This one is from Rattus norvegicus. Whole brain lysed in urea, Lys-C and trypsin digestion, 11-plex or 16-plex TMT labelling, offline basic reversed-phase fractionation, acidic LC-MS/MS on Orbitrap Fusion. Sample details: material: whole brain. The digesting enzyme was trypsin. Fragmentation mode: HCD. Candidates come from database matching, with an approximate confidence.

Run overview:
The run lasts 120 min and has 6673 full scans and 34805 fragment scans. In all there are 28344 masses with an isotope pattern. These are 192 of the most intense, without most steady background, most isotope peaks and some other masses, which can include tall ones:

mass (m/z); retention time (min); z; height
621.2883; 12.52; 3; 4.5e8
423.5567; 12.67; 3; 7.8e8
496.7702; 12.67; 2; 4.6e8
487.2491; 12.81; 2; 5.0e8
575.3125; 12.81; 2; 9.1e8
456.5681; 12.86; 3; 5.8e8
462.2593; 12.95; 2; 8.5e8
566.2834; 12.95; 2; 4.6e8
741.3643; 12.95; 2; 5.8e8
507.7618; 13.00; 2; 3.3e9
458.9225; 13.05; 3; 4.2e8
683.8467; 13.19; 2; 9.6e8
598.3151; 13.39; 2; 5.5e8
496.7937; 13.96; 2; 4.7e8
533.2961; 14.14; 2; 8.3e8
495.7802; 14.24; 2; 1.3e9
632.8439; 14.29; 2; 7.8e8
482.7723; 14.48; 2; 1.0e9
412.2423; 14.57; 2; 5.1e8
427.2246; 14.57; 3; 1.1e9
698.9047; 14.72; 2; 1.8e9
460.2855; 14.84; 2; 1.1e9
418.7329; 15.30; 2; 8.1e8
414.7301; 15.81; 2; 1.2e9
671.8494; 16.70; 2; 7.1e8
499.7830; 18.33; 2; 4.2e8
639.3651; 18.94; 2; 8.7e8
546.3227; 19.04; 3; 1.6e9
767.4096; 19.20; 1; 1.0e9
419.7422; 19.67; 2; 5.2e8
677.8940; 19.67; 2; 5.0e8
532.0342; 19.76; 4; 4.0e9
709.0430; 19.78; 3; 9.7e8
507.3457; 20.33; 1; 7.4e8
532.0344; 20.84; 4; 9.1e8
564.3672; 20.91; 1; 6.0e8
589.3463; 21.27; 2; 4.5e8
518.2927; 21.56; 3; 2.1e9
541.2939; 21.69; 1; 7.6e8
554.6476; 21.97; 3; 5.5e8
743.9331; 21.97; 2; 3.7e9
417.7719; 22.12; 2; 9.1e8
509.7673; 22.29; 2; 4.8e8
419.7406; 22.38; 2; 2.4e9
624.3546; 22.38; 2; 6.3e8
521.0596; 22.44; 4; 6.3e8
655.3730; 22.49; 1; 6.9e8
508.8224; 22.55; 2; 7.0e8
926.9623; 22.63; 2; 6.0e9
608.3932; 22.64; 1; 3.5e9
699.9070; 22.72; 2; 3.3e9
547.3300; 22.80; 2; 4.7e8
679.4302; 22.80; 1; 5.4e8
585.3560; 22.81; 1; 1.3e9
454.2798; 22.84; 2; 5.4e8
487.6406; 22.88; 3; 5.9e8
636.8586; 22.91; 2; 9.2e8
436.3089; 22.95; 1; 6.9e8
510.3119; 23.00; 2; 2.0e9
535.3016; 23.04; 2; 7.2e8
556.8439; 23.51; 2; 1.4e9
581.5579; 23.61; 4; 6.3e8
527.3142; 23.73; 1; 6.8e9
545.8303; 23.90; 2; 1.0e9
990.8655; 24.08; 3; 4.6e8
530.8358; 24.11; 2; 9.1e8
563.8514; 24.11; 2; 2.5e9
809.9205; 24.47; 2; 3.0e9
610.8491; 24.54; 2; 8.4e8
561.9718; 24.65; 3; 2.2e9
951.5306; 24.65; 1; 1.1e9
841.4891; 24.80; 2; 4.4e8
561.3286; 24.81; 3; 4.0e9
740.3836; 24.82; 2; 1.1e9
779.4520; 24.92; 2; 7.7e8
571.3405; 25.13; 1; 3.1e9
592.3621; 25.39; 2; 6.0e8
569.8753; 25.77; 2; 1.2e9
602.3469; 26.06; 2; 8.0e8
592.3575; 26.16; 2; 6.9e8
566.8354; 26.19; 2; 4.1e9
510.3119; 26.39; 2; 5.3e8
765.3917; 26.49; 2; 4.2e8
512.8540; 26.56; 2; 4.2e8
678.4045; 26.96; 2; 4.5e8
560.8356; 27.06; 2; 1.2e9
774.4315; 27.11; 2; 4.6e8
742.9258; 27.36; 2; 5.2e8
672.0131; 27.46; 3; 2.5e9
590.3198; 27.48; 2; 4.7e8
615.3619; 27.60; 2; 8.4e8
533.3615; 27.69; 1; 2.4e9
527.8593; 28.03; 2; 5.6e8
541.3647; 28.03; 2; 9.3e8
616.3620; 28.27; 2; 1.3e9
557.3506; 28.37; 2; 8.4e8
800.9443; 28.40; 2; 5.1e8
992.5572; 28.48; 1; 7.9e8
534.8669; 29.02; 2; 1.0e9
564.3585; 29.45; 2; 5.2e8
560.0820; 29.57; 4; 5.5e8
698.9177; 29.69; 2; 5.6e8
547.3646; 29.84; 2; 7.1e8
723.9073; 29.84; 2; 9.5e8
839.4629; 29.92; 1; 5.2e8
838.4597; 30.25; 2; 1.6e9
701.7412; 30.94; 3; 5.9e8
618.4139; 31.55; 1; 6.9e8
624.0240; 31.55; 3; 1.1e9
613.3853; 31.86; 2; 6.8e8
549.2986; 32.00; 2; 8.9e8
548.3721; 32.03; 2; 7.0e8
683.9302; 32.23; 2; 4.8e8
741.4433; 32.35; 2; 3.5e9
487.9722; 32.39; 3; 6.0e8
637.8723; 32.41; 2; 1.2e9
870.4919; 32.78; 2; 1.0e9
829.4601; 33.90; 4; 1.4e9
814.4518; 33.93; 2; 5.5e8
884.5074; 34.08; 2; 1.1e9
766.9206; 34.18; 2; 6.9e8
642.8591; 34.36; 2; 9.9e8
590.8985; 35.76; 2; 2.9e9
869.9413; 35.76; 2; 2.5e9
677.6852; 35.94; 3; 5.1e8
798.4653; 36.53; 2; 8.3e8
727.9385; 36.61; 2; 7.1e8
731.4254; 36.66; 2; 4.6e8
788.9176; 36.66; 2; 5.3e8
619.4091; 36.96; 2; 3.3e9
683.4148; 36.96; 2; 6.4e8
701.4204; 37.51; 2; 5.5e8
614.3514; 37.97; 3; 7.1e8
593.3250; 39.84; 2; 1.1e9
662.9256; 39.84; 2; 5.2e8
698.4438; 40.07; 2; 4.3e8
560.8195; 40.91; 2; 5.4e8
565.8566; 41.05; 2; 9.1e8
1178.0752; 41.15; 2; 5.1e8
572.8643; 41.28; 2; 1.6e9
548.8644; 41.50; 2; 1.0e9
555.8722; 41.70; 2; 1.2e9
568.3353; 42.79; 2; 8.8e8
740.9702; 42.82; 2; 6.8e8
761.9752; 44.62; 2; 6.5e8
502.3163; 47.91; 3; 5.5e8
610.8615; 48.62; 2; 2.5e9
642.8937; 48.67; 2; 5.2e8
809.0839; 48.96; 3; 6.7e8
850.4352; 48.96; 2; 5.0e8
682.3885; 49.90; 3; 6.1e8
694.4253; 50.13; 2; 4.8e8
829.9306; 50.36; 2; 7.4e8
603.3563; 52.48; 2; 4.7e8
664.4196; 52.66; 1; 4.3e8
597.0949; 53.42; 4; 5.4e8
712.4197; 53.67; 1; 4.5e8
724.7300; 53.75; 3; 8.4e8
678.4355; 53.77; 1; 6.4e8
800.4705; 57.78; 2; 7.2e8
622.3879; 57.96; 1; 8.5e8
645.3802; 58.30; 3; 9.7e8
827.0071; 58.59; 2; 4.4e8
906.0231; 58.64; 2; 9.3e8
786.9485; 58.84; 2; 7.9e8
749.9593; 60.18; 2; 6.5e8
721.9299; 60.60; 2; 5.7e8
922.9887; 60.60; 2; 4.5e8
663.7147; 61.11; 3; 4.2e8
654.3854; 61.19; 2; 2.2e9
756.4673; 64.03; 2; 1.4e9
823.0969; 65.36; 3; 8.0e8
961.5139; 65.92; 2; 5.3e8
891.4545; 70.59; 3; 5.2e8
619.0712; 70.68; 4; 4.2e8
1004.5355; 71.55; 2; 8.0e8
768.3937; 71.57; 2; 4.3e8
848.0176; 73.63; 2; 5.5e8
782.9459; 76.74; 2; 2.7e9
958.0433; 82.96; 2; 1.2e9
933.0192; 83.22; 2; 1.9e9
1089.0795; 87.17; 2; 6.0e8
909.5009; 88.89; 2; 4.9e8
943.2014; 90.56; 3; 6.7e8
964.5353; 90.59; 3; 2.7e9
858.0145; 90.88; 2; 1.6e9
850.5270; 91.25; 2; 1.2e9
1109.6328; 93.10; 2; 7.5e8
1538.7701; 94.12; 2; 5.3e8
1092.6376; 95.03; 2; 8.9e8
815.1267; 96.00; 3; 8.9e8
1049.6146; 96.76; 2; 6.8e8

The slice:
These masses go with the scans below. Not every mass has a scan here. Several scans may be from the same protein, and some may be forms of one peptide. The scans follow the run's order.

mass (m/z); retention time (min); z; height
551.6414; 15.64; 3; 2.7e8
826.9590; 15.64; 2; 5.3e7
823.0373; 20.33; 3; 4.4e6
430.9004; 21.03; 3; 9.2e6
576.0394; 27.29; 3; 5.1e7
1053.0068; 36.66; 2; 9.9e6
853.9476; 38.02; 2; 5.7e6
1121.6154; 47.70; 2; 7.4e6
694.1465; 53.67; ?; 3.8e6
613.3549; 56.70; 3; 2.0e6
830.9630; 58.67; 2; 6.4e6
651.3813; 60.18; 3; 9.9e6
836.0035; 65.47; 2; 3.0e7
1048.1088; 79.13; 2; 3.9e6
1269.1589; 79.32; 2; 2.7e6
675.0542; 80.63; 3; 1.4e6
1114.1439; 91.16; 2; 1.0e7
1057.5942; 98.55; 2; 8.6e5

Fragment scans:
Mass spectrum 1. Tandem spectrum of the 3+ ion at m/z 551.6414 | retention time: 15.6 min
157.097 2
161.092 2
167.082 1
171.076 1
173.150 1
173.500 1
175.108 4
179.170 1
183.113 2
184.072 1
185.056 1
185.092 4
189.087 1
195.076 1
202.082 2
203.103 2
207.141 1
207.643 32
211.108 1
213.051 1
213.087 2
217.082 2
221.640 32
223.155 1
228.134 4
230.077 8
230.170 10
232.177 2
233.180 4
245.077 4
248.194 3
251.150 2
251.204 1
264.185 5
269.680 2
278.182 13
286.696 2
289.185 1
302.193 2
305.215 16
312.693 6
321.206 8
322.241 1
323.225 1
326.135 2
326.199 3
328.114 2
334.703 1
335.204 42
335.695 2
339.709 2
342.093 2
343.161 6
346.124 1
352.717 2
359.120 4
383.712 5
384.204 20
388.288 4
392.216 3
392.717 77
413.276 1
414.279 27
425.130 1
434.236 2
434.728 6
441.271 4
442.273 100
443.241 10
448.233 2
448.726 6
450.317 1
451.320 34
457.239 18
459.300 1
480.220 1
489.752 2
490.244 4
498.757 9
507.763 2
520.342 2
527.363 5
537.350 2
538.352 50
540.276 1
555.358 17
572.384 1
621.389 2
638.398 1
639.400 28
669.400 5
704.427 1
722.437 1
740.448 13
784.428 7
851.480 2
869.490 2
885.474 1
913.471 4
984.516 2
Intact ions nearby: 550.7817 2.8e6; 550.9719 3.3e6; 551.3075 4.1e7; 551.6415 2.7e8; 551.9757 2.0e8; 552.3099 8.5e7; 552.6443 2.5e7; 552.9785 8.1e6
Rank 1: [TMTpro]-HLNDETTSK[TMTpro]
Est. probability: 0.99
Explained peaks:
- internal TS-CO, 161.092
- internal TS-H2O, 171.076
- internal TT-CO, 175.108
- internal TT-H2O, 185.092
- internal TS, 189.087
- internal ND-CO, 202.082
- internal TT, 203.103
- internal DE-CO, 217.082
- b1²⁺, 221.640
- internal LN, 228.134
- internal ND, 230.077
- internal DE, 245.077
- y2²⁺, 269.680
- b2²⁺, 278.182
- cleaved tag, 305.215
- b3-H2O²⁺, 326.199
- internal DET-H2O, 328.114
- b3²⁺, 335.204
- internal LND, 343.161
- internal DET, 346.124
- internal NDE, 359.120
- b4-H2O²⁺, 383.712
- b4-NH3²⁺, 384.204
- b4²⁺, 392.717
- a1, 414.279
- b1, 442.273
- b5-H2O²⁺, 448.233
- b5-NH3²⁺, 448.726
- y1, 451.320
- b5²⁺, 457.239
- b6-H2O²⁺, 498.757
- b6²⁺, 507.763
- y2-H2O, 520.342
- a2, 527.363
- b2-H2O, 537.350
- y2, 538.352
- b2, 555.358
- y3-H2O, 621.389
- y3, 639.400
- b3, 669.400
- y4-H2O, 722.437
- y4, 740.448
- b4, 784.428
- y5-H2O, 851.480
- y5, 869.490
- a5, 885.474
- b5, 913.471
- y6, 984.516

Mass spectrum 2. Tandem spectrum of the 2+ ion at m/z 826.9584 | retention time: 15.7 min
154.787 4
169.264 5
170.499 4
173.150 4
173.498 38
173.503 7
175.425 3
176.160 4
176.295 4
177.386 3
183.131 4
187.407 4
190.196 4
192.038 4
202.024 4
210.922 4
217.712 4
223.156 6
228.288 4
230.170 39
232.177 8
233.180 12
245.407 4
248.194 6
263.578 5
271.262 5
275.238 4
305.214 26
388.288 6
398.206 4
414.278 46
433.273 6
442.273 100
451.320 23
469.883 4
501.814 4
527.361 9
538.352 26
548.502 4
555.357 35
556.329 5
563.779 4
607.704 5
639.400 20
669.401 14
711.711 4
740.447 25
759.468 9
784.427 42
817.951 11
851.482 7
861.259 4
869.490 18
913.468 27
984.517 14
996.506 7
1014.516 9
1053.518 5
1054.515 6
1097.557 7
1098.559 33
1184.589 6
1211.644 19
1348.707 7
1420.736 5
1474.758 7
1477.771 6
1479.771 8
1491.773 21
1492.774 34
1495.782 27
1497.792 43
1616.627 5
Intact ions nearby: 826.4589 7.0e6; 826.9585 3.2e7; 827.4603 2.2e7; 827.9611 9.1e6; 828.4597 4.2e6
The same neutral mass as scan 1, in a different charge state and at about the same time. Shared peaks include that scan's b4, b5, y1, y2, y3, y4, y5 and y6.
Rank 1: [TMTpro]-HLNDETTSK[TMTpro]
Est. probability: 0.99
Explained peaks:
- cleaved tag, 305.214
- a1, 414.278
- b1, 442.273
- y1, 451.320
- a2, 527.361
- y2, 538.352
- b2, 555.357
- y3, 639.400
- b3, 669.401
- y4, 740.447
- b4, 784.427
- p-H2O²⁺, 817.951
- y5-H2O, 851.482
- y5, 869.490
- b5, 913.468
- y6, 984.517
- b6-H2O, 996.506
- b6, 1014.516
- b7-H2O, 1097.557
- y7, 1098.559
- b8-H2O, 1184.589
- y8, 1211.644

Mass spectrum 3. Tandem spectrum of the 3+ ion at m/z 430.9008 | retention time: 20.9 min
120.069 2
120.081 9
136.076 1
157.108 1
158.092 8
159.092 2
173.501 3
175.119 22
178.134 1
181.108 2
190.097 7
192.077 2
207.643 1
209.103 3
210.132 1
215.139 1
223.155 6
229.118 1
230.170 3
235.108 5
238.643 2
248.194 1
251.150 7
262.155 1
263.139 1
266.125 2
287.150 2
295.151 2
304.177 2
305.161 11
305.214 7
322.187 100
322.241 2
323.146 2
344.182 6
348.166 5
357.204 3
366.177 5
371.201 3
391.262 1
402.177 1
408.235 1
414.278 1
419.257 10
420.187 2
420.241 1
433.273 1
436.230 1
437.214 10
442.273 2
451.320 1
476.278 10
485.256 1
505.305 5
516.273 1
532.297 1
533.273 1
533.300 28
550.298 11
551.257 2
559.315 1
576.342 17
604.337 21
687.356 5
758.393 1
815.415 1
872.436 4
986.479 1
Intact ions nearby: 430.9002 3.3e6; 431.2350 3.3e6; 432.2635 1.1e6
Rank 1: [TMTpro]-NGGAHLDFR
Est. probability: 0.99
Explained peaks:
- Imm-F, 120.081
- y1-H2O, 157.108
- y1-NH3, 158.092
- y1, 175.119
- internal AH-CO, 181.108
- internal AH, 209.103
- internal HL-CO, 223.155
- internal LD, 229.118
- internal HL, 251.150
- internal GAH, 266.125
- y2-H2O, 304.177
- y2-NH3, 305.161
- cleaved tag, 305.214
- y2, 322.187
- internal GGAH, 323.146
- y5²⁺, 344.182
- internal HLD, 366.177
- b5²⁺, 371.201
- a1, 391.262
- b1, 419.257
- y3-NH3, 420.187
- y3, 437.214
- b2, 476.278
- b7²⁺, 485.256
- a3, 505.305
- b3-NH3, 516.273
- y4-NH3, 533.273
- b3, 533.300
- y4, 550.298
- a4, 576.342
- b4, 604.337
- y5, 687.356
- y6, 758.393
- y7, 815.415
- y8, 872.436

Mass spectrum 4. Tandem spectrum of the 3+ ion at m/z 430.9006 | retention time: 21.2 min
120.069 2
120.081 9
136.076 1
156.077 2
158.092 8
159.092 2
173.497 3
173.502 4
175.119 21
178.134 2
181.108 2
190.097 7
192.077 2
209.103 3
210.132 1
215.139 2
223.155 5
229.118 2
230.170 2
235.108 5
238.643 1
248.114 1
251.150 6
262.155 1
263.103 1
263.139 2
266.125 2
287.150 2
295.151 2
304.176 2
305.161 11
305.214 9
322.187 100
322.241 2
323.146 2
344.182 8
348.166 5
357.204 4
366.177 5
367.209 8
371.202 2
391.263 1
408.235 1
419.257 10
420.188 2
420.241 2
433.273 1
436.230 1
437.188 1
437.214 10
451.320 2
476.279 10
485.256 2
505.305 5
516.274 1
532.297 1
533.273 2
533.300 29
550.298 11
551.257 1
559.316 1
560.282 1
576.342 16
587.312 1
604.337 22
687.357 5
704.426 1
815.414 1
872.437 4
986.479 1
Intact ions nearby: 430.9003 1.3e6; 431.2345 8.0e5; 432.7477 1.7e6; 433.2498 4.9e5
Same precursor as scan 3 and at about the same time. Recurring here: that scan's y1, y2, y3, y4, y5, y5²⁺, y7 and y8.
Rank 1: [TMTpro]-NGGAHLDFR
Est. probability: 0.99
Explained peaks:
- Imm-F, 120.081
- y1-NH3, 158.092
- y1, 175.119
- internal AH-CO, 181.108
- internal AH, 209.103
- internal HL-CO, 223.155
- internal LD, 229.118
- internal DF-CO, 235.108
- internal HL, 251.150
- internal DF, 263.103
- internal GAH, 266.125
- y2-H2O, 304.176
- y2-NH3, 305.161
- cleaved tag, 305.214
- y2, 322.187
- internal GGAH, 323.146
- y5²⁺, 344.182
- internal HLD, 366.177
- b5²⁺, 371.202
- a1, 391.263
- b1, 419.257
- y3-NH3, 420.188
- y3, 437.214
- b2, 476.279
- b7²⁺, 485.256
- a3, 505.305
- b3-NH3, 516.274
- y4-NH3, 533.273
- b3, 533.300
- y4, 550.298
- a4, 576.342
- b4-NH3, 587.312
- b4, 604.337
- y5, 687.357
- y7, 815.414
- y8, 872.437

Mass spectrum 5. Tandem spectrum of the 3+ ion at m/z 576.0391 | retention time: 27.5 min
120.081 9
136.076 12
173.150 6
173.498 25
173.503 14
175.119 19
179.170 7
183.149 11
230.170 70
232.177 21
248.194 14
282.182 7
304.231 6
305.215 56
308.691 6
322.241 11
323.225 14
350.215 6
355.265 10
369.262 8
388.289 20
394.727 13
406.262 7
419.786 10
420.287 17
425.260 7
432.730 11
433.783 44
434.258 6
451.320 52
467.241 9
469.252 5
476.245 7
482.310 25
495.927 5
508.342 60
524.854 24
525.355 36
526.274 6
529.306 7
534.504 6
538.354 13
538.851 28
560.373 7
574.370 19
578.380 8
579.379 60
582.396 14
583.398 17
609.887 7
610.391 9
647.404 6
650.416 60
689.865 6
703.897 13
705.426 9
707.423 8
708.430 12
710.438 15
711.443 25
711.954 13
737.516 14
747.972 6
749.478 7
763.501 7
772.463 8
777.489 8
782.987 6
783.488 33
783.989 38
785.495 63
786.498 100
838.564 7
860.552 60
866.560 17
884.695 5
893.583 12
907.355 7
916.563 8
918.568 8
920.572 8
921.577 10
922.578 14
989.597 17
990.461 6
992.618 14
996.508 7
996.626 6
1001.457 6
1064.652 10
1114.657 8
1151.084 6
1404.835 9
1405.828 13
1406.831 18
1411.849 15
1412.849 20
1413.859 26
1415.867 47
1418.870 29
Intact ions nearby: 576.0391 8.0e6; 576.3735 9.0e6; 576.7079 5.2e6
Rank 1: [TMTpro]-K[TMTpro]EPIAAGK[TMTpro]
Est. probability: 0.99
Explained peaks:
- internal PIA, 282.182
- cleaved tag, 305.215
- b1²⁺, 369.262
- b2²⁺, 433.783
- y1, 451.320
- b3²⁺, 482.310
- y2, 508.342
- b4²⁺, 538.851
- b5²⁺, 574.370
- y3, 579.379
- b6²⁺, 609.887
- b6²⁺ isotope, 610.391
- y4, 650.416
- b1, 737.516
- y5, 763.501
- a2, 838.564
- y6, 860.552
- b2, 866.560
- y7, 989.597

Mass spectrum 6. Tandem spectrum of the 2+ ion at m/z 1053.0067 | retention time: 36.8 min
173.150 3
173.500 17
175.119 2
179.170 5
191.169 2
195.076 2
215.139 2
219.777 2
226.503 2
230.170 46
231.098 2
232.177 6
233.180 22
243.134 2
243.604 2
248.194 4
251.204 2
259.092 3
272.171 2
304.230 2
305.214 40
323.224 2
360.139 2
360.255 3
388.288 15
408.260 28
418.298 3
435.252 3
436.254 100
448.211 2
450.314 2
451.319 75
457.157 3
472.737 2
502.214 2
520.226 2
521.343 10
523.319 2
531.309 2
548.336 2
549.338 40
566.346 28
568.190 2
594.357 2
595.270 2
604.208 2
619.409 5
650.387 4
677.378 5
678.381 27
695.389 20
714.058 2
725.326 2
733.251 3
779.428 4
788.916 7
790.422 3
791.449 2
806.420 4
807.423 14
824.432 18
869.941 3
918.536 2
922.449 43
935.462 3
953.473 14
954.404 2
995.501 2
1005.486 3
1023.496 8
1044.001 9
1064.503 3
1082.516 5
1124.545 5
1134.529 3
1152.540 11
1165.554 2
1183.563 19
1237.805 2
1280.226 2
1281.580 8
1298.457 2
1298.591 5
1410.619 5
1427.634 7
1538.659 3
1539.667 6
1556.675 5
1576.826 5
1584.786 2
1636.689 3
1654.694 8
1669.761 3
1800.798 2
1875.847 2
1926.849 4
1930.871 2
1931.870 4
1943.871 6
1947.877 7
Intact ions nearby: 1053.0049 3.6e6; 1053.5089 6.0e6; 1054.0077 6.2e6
Rank 1: [TMTpro]-MIEEDTEEEEDK[TMTpro]
Est. probability: 0.99
Explained peaks:
- internal IE-CO, 215.139
- internal TE, 231.098
- internal IE, 243.134
- internal EE, 259.092
- cleaved tag, 305.214
- internal TEE, 360.139
- a1, 408.260
- b1, 436.254
- y1, 451.319
- a2, 521.343
- y2-H2O, 548.336
- b2, 549.338
- y2, 566.346
- a3, 650.387
- y3-H2O, 677.378
- b3, 678.381
- y3, 695.389
- a4, 779.428
- y4-H2O, 806.420
- b4, 807.423
- y4, 824.432
- b5, 922.449
- y5-H2O, 935.462
- y5, 953.473
- a6, 995.501
- b6-H2O, 1005.486
- b6, 1023.496
- p-H2O²⁺, 1044.001
- y6-H2O, 1064.503
- y6, 1082.516
- a7, 1124.545
- b7-H2O, 1134.529
- b7, 1152.540
- y7-H2O, 1165.554
- y7, 1183.563
- b8, 1281.580
- y8, 1298.591
- b9, 1410.619
- y9, 1427.634
- y10-H2O, 1538.659
- b10, 1539.667
- y10, 1556.675
- b11-H2O, 1636.689
- b11, 1654.694
- y11, 1669.761

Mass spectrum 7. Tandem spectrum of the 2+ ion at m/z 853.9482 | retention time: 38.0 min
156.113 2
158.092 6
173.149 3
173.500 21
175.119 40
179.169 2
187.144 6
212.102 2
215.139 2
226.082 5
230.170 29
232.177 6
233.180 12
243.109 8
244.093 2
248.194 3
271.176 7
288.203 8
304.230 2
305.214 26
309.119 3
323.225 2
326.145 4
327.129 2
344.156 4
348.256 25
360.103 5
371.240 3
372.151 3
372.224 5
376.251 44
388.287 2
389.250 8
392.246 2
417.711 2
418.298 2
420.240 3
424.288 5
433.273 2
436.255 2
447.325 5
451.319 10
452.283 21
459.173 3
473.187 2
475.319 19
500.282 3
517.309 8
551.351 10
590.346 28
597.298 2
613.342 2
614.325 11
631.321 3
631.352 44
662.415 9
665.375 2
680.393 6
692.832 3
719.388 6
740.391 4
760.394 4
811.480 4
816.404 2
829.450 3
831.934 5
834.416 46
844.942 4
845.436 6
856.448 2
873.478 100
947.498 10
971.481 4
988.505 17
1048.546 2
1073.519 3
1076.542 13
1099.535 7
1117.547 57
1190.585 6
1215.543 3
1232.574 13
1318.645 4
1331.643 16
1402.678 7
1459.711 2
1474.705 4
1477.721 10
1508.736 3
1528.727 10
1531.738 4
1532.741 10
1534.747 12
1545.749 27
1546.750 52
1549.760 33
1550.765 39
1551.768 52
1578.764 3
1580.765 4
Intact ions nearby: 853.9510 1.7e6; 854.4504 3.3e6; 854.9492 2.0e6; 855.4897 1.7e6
Rank 1: [TMTpro]-AVDEDLENQTLR
Est. probability: 0.99
Explained peaks:
- y1-NH3, 158.092
- y1, 175.119
- internal TL-CO, 187.144
- internal TL, 215.139
- internal EN-H2O, 226.082
- internal NQ, 243.109
- internal EN, 244.093
- y2-NH3, 271.176
- y2, 288.203
- cleaved tag, 305.214
- internal NQT-H2O, 326.145
- internal NQT, 344.156
- a1, 348.256
- internal DED, 360.103
- y3-H2O, 371.240
- internal ENQ, 372.151
- y3-NH3, 372.224
- b1, 376.251
- y3, 389.250
- a2, 447.325
- internal VDED, 459.173
- internal DEDL, 473.187
- b2, 475.319
- y4-NH3, 500.282
- y4, 517.309
- b3, 590.346
- y5-H2O, 613.342
- y5-NH3, 614.325
- y5, 631.352
- b4, 719.388
- y6, 760.394
- b5-H2O, 816.404
- b5, 834.416
- p-H2O²⁺, 844.942
- p-NH3²⁺, 845.436
- y7-NH3, 856.448
- y7, 873.478
- b6, 947.498
- y8-NH3, 971.481
- y8, 988.505
- a7, 1048.546
- b7, 1076.542
- y9-H2O, 1099.535
- y9, 1117.547
- b8, 1190.585
- y10-NH3, 1215.543
- y10, 1232.574
- b9, 1318.645
- y11, 1331.643

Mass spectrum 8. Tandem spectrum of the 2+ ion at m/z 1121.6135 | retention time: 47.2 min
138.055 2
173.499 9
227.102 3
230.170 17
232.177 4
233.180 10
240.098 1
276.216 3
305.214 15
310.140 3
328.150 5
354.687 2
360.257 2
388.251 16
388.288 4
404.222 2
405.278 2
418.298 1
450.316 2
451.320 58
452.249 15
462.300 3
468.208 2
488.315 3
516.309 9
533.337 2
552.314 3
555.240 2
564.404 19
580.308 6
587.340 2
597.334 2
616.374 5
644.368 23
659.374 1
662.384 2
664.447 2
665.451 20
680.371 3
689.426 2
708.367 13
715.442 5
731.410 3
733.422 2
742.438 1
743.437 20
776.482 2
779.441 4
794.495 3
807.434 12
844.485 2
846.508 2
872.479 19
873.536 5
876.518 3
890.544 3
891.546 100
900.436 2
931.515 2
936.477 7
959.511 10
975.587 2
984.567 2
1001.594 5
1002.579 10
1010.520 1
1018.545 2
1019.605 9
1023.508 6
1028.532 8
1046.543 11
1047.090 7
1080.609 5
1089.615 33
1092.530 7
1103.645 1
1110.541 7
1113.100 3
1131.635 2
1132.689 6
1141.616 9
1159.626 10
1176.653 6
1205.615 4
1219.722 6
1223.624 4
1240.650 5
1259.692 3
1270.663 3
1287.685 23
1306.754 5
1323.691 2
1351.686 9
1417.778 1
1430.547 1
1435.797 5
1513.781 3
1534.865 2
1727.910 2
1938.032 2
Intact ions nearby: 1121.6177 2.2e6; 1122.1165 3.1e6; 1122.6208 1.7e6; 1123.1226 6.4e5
Rank 1: [TMTpro]-M[Oxidation]QQVESSLQPETLK[TMTpro]
Est. probability: 0.99
Explained peaks:
- internal PE, 227.102
- cleaved tag, 305.214
- internal PET-H2O, 310.140
- internal PET, 328.150
- y1, 451.320
- b1, 452.249
- b2-CH4SO, 516.309
- a2, 552.314
- y2, 564.404
- b2, 580.308
- b3-CH4SO, 644.368
- y3, 665.451
- a3, 680.371
- b3, 708.367
- b4-CH4SO, 743.437
- y4-H2O, 776.482
- a4, 779.441
- y4, 794.495
- b4, 807.434
- b5-CH4SO, 872.479
- y5-H2O, 873.536
- y5, 891.546
- b5, 936.477
- b6-CH4SO, 959.511
- y6-H2O, 1001.594
- y6-NH3, 1002.579
- y6, 1019.605
- b6, 1023.508
- b7-CH4SO, 1046.543
- p-CH4SO²⁺, 1089.615
- b7-H2O, 1092.530
- b7, 1110.541
- p-NH3²⁺, 1113.100
- y7, 1132.689
- b8-CH4SO, 1159.626
- b8-H2O, 1205.615
- y8, 1219.722
- b8, 1223.624
- b9-CH4SO, 1287.685
- y9, 1306.754
- a9, 1323.691
- b9, 1351.686
- y10-H2O, 1417.778
- y10, 1435.797
- b11-CH4SO, 1513.781
- y11, 1534.865
- b13-CH4SO, 1727.910

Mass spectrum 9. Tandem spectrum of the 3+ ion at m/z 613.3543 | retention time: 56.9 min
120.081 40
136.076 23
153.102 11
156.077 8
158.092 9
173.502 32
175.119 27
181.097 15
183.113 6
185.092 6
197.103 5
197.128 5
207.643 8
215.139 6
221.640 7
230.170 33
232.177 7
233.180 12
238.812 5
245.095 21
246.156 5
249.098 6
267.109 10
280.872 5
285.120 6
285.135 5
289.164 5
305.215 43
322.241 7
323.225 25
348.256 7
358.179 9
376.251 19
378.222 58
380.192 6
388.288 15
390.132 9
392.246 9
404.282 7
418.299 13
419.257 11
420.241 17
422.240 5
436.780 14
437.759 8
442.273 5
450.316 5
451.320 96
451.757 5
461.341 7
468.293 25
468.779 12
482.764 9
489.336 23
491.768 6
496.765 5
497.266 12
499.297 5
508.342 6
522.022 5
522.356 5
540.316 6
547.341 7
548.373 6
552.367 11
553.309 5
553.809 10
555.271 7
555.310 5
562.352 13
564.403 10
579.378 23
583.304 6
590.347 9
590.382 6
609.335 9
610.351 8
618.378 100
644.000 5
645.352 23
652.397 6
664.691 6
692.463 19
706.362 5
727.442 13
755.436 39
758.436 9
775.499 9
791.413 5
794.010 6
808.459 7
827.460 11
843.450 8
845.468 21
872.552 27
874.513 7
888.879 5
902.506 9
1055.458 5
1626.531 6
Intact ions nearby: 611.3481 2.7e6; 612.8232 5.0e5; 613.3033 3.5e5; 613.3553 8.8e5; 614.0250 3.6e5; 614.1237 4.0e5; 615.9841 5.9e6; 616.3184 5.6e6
Rank 1: [TMTpro]-ALEHFPM[Oxidation]LQK[TMTpro]
Est. probability: 0.99
Explained peaks:
- Imm-F, 120.081
- cleaved tag, 305.215
- a1, 348.256
- internal PM[Oxidation]L, 358.179
- b1, 376.251
- b4²⁺, 378.222
- internal LEH, 380.192
- y5-CH4SO²⁺, 436.780
- y1, 451.320
- b5²⁺, 451.757
- a2, 461.341
- y5²⁺, 468.779
- b2, 489.336
- y2-NH3, 562.352
- y2, 579.378
- a3, 590.382
- b3, 618.378
- y3, 692.463
- a4, 727.442
- b4, 755.436
- y4-CH4SO, 775.499
- y5-CH4SO, 872.552
- a5, 874.513
- b5, 902.506

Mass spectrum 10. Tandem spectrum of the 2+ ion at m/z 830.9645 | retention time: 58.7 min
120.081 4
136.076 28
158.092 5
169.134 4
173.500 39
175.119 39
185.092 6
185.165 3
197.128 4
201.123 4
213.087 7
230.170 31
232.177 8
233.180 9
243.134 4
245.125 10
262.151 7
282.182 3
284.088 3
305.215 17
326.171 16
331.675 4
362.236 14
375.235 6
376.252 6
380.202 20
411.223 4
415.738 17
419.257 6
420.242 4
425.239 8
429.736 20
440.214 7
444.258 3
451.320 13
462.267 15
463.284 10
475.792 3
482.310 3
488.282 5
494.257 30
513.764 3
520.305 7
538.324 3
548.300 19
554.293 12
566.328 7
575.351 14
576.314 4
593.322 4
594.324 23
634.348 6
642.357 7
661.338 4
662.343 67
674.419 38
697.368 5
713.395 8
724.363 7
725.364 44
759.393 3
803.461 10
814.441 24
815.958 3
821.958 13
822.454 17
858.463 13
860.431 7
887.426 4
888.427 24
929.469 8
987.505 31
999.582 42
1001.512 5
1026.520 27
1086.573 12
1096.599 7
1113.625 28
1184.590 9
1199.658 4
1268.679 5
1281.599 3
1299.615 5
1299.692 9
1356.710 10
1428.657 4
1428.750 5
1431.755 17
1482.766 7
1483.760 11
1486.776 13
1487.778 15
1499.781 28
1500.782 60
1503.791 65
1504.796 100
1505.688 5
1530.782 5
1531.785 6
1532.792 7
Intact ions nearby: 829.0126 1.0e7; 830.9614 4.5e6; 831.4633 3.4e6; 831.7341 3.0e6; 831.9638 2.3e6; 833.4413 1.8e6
Rank 1: [TMTpro]-GGENPVEVISLSR
Est. probability: 0.99
Explained peaks:
- y1-NH3, 158.092
- y1, 175.119
- y2-NH3, 245.125
- y2, 262.151
- cleaved tag, 305.215
- internal PVE, 326.171
- b1, 362.236
- y3, 375.235
- b2, 419.257
- internal PVEV, 425.239
- internal ENPV, 440.214
- y4-H2O, 444.258
- y4, 462.267
- a3, 520.305
- internal PVEVI, 538.324
- b3, 548.300
- y5, 575.351
- a4, 634.348
- b4, 662.343
- y6, 674.419
- b5, 759.393
- y7, 803.461
- p-H2O²⁺, 821.958
- p-NH3²⁺, 822.454
- b6, 858.463
- b7, 987.505
- y9, 999.582
- b8, 1086.573
- y10-NH3, 1096.599
- y10, 1113.625
- b9, 1199.658
- b10-H2O, 1268.679
- y12, 1299.692

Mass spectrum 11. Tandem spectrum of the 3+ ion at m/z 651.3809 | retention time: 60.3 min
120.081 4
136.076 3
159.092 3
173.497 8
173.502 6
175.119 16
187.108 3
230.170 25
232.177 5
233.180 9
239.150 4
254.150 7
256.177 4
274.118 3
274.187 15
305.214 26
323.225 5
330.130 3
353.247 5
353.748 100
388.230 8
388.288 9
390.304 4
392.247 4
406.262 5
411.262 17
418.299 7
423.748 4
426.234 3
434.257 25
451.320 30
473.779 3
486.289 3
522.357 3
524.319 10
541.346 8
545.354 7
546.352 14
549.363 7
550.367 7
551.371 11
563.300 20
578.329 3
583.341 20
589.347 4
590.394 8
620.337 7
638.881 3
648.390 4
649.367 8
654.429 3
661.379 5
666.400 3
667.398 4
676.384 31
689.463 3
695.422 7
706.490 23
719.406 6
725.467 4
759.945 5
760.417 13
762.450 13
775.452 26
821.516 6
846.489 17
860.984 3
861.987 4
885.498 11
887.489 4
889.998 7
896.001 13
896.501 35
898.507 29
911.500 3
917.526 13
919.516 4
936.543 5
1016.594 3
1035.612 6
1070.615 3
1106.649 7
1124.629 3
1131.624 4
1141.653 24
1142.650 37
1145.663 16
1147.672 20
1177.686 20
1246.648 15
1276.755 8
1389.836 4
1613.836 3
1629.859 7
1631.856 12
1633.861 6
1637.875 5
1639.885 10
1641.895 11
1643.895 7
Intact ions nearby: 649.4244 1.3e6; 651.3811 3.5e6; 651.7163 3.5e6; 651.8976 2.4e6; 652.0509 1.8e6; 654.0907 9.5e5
Rank 1: [TMTpro]-EELVAAVDDVRK[TMTpro]
Est. probability: 0.99
Explained peaks:
- internal VR, 256.177
- cleaved tag, 305.214
- internal VDD, 330.130
- y3²⁺, 353.748
- a1, 406.262
- y4²⁺, 411.262
- b1, 434.257
- y1, 451.320
- b2, 563.300
- y8²⁺, 589.347
- y2-NH3, 590.394
- y9²⁺, 638.881
- a3, 648.390
- b3, 676.384
- y3-NH3, 689.463
- y10²⁺, 695.422
- y3, 706.490
- y11²⁺, 759.945
- b4, 775.452
- y4, 821.516
- b5, 846.489
- b6, 917.526
- y5-NH3, 919.516
- y5, 936.543
- b7, 1016.594
- y6, 1035.612
- y7, 1106.649
- b8, 1131.624
- y8, 1177.686
- b9, 1246.648
- y9, 1276.755
- y10, 1389.836

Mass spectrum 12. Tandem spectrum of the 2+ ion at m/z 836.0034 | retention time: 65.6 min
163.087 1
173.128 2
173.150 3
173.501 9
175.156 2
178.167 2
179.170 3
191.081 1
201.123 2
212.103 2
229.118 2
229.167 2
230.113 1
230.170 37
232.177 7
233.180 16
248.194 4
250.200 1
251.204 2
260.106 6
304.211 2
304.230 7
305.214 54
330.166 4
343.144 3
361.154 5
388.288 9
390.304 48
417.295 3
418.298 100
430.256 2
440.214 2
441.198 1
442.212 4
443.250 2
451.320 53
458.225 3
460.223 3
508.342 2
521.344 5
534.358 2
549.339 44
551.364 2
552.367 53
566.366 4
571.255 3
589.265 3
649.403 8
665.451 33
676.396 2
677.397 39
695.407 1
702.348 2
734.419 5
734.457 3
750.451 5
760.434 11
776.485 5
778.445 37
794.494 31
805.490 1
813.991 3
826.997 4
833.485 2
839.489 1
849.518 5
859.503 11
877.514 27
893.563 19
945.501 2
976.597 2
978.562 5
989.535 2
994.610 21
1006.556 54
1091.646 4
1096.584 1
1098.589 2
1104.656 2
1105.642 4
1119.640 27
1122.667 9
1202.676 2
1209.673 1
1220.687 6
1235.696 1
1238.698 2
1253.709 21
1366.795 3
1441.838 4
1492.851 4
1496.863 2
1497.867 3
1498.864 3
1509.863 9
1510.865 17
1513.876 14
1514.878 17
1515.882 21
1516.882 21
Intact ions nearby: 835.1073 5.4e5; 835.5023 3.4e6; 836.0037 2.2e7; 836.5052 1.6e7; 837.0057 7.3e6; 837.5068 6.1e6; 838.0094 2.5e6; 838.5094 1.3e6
Rank 1: [TMTpro]-IMQTVEITK[TMTpro]
Est. probability: 0.99
Explained peaks:
- internal TV-CO, 173.128
- internal TV, 201.123
- internal QT-H2O, 212.103
- internal VE, 229.118
- internal QT, 230.113
- internal MQ, 260.106
- cleaved tag, 305.214
- internal TVE, 330.166
- internal MQT-H2O, 343.144
- internal MQT, 361.154
- a1, 390.304
- b1, 418.298
- internal TVEI, 443.250
- y1, 451.320
- internal QTVE, 458.225
- internal MQTV, 460.223
- a2, 521.344
- y2-H2O, 534.358
- b2, 549.339
- y2, 552.367
- a3, 649.403
- y3, 665.451
- b3, 677.397
- a4, 750.451
- b4-H2O, 760.434
- y4-H2O, 776.485
- b4, 778.445
- y4, 794.494
- p-H2O²⁺, 826.997
- a5, 849.518
- b5-H2O, 859.503
- b5, 877.514
- y5, 893.563
- y6-H2O, 976.597
- a6, 978.562
- b6-NH3, 989.535
- y6, 994.610
- b6, 1006.556
- a7, 1091.646
- y7-H2O, 1104.656
- y7-NH3, 1105.642
- b7, 1119.640
- y7, 1122.667
- b8-H2O, 1202.676
- b8, 1220.687
- y8-H2O, 1235.696
- y8, 1253.709

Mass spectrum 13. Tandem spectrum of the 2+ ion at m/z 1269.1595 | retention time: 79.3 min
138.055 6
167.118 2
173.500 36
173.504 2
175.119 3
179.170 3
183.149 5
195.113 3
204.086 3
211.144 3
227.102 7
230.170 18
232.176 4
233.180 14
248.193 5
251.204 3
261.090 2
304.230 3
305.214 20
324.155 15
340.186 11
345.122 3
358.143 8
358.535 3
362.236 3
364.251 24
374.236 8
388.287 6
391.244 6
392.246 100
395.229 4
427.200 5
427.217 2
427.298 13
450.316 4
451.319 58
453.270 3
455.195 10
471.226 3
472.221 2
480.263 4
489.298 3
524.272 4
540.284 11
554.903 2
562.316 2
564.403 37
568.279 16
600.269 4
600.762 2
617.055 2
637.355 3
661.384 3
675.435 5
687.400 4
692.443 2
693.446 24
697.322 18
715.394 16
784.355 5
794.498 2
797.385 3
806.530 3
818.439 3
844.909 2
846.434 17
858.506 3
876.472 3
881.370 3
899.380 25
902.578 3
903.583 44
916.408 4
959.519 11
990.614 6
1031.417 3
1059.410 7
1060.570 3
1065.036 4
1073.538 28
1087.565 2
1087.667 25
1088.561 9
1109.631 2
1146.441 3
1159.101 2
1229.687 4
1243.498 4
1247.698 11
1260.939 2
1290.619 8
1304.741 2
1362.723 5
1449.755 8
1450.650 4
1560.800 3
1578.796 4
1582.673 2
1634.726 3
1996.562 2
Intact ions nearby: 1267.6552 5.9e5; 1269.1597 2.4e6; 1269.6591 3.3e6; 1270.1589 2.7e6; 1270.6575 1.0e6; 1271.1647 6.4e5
Rank 1: [TMTpro]-SPPEMLESDC[Carbamidomethyl]PSPLELK[TMTpro]
Est. probability: 0.99
Explained peaks:
- internal PP-CO, 167.118
- internal PL-CO, 183.149
- internal PP, 195.113
- internal PL, 211.144
- internal PE, 227.102
- internal EM, 261.090
- cleaved tag, 305.214
- internal PPE, 324.155
- internal PLE, 340.186
- internal C[Carbamidomethyl]PS, 345.122
- internal PEM, 358.143
- a1, 364.251
- b1, 392.246
- internal PSPL, 395.229
- internal SPLE, 427.217
- y1, 451.319
- internal PLEL, 453.270
- internal PPEM, 455.195
- internal PEML, 471.226
- b2, 489.298
- internal PSPLE, 524.272
- y2, 564.403
- internal PPEML, 568.279
- internal PEMLE, 600.269
- internal PSPLEL, 637.355
- y3-H2O, 675.435
- a4, 687.400
- y3, 693.446
- internal PPEMLE, 697.322
- b4, 715.394
- y4, 806.530
- a5, 818.439
- b5, 846.434
- y5, 903.583
- b6, 959.519
- y6, 990.614
- a7, 1060.570
- y16²⁺, 1073.538
- y7, 1087.667
- b7, 1088.561
- y8-H2O, 1229.687
- y8, 1247.698
- b9, 1290.619
- y9, 1362.723
- y10, 1449.755
- b10, 1450.650
- y11-H2O, 1560.800
- y11, 1578.796
- b12, 1634.726

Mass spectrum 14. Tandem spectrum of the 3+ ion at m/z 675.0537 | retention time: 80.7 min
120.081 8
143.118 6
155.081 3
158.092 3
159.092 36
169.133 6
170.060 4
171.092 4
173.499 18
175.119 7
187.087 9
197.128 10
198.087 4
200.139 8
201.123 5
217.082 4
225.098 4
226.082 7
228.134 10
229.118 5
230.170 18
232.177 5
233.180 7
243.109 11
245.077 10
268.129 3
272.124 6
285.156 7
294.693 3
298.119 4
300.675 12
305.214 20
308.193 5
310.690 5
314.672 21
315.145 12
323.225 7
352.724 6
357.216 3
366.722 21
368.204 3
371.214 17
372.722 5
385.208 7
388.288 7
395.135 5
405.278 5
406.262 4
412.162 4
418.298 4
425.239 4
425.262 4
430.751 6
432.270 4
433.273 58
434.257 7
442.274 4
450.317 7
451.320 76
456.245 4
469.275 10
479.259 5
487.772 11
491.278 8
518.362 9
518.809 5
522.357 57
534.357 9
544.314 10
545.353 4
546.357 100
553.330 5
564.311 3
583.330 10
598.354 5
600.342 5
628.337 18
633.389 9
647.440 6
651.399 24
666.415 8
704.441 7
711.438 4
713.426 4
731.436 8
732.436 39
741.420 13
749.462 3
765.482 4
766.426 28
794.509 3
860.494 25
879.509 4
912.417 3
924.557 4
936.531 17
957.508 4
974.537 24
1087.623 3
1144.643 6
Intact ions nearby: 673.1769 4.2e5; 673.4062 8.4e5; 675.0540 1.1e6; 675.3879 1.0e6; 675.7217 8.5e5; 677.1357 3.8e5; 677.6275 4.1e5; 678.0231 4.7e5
Rank 1: [TMTpro]-QIWQNLGLDEAK[TMTpro]
Est. probability: 0.99
Explained peaks:
- Imm-W, 159.092
- internal NL-CO, 200.139
- internal LD-CO, 201.123
- internal DE-CO, 217.082
- internal NL, 228.134
- internal LD, 229.118
- internal QN, 243.109
- internal DE, 245.077
- internal NLG, 285.156
- cleaved tag, 305.214
- internal WQ, 315.145
- a1, 405.278
- b1, 433.273
- y1, 451.320
- a2, 518.362
- y2, 522.357
- b2, 546.357
- y3-H2O, 633.389
- y3, 651.399
- a3, 704.441
- b3, 732.436
- y4, 766.426
- b4, 860.494
- y5, 879.509
- y6, 936.531
- b5-NH3, 957.508
- b5, 974.537
- b6, 1087.623
- b7, 1144.643

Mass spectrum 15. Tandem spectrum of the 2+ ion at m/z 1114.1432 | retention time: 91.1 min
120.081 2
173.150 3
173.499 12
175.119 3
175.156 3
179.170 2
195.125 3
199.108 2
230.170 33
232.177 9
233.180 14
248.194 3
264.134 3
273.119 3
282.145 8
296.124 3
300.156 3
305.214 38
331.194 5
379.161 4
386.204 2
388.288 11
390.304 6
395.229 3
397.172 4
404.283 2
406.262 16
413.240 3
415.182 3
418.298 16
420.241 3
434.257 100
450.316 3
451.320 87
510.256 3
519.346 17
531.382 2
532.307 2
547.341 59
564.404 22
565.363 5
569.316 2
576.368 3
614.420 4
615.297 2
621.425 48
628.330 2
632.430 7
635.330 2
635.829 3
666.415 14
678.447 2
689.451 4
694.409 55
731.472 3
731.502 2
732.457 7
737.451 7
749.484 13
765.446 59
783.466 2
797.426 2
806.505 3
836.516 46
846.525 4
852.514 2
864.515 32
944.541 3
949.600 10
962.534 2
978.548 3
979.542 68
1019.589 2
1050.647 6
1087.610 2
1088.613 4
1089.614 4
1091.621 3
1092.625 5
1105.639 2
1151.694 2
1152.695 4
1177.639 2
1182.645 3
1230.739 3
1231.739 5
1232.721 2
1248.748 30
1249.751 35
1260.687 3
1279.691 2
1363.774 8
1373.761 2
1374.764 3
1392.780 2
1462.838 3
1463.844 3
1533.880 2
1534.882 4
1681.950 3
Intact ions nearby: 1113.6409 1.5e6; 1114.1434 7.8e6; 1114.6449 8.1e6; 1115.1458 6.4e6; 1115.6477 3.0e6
Rank 1: [TMTpro]-LTIVNTVGFGDQINK[TMTpro]
Est. probability: 0.90
Explained peaks:
- Imm-F, 120.081
- cleaved tag, 305.214
- a1, 390.304
- b1, 418.298
- y1, 451.320
- b2, 519.346
- y2, 565.363
- b3-H2O, 614.420
- b3, 632.430
- y3, 678.447
- b4, 731.502
- y4, 806.505
- y6, 978.548
- p-NH3²⁺, 1105.639
- y8, 1182.645
- b9-H2O, 1231.739
- b9-NH3, 1232.721
- b9, 1249.751

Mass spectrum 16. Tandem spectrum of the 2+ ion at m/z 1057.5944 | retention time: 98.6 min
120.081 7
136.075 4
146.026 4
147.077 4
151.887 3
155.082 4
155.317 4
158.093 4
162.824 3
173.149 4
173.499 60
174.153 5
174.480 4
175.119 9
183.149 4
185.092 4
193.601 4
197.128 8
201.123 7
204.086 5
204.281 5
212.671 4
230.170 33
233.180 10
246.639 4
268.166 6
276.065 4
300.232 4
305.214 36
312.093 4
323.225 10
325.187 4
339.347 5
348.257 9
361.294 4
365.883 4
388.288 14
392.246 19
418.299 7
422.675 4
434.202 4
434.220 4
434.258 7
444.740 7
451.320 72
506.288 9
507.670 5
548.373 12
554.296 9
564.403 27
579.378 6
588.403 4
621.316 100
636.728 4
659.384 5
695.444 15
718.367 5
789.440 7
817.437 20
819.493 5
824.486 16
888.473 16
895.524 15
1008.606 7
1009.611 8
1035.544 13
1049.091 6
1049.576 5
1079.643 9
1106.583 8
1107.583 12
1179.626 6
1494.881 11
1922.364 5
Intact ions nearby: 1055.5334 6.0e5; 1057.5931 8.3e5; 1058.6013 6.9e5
Rank 1: [TMTpro]-SNDPVAFALAEMLK[TMTpro]
Est. probability: 0.99
Explained peaks:
- Imm-F, 120.081
- internal PV, 197.128
- internal PVA, 268.166
- cleaved tag, 305.214
- b1, 392.246
- y1, 451.320
- b2, 506.288
- y2, 564.403
- b3, 621.316
- y3, 695.444
- b4, 718.367
- a5, 789.440
- b5, 817.437
- y4, 824.486
- b6, 888.473
- y5, 895.524
- y6, 1008.606
- y6 isotope, 1009.611
- b7, 1035.544
- y7, 1079.643
- b8, 1106.583

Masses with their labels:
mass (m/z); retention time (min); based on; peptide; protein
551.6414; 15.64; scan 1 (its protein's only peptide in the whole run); [TMTpro]-HLNDETTSK[TMTpro]; Cyrib (rests on one peptide)
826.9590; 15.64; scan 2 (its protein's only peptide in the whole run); [TMTpro]-HLNDETTSK[TMTpro]; Cyrib (rests on one peptide)
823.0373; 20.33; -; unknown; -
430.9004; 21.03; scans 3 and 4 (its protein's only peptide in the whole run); [TMTpro]-NGGAHLDFR; Shank2 (or a close relative) (rests on one peptide)
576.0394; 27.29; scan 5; [TMTpro]-K[TMTpro]EPIAAGK[TMTpro]; Map1b
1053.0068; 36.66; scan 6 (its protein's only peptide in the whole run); [TMTpro]-MIEEDTEEEEDK[TMTpro]; Cplx3 (rests on one peptide)
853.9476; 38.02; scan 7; [TMTpro]-AVDEDLENQTLR; Kifap3
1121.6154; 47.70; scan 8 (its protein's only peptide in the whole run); [TMTpro]-M[Oxidation]QQVESSLQPETLK[TMTpro]; Serpina3l (or a close relative) (rests on one peptide)
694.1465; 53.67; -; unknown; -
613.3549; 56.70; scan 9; [TMTpro]-ALEHFPM[Oxidation]LQK[TMTpro]; Gpd2
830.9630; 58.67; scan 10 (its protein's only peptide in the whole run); [TMTpro]-GGENPVEVISLSR; Igsf3 (rests on one peptide)
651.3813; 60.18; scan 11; [TMTpro]-EELVAAVDDVRK[TMTpro]; Ctnna1
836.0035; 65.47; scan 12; [TMTpro]-IMQTVEITK[TMTpro]; Septin4
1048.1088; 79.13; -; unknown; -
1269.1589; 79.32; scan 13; [TMTpro]-SPPEMLESDC[Carbamidomethyl]PSPLELK[TMTpro]; Pde1b
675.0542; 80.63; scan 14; [TMTpro]-QIWQNLGLDEAK[TMTpro]; Aars1
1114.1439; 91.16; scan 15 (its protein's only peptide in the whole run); [TMTpro]-LTIVNTVGFGDQINK[TMTpro]; Septin10 (rests on one peptide)
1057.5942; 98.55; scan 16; [TMTpro]-SNDPVAFALAEMLK[TMTpro]; Tmod1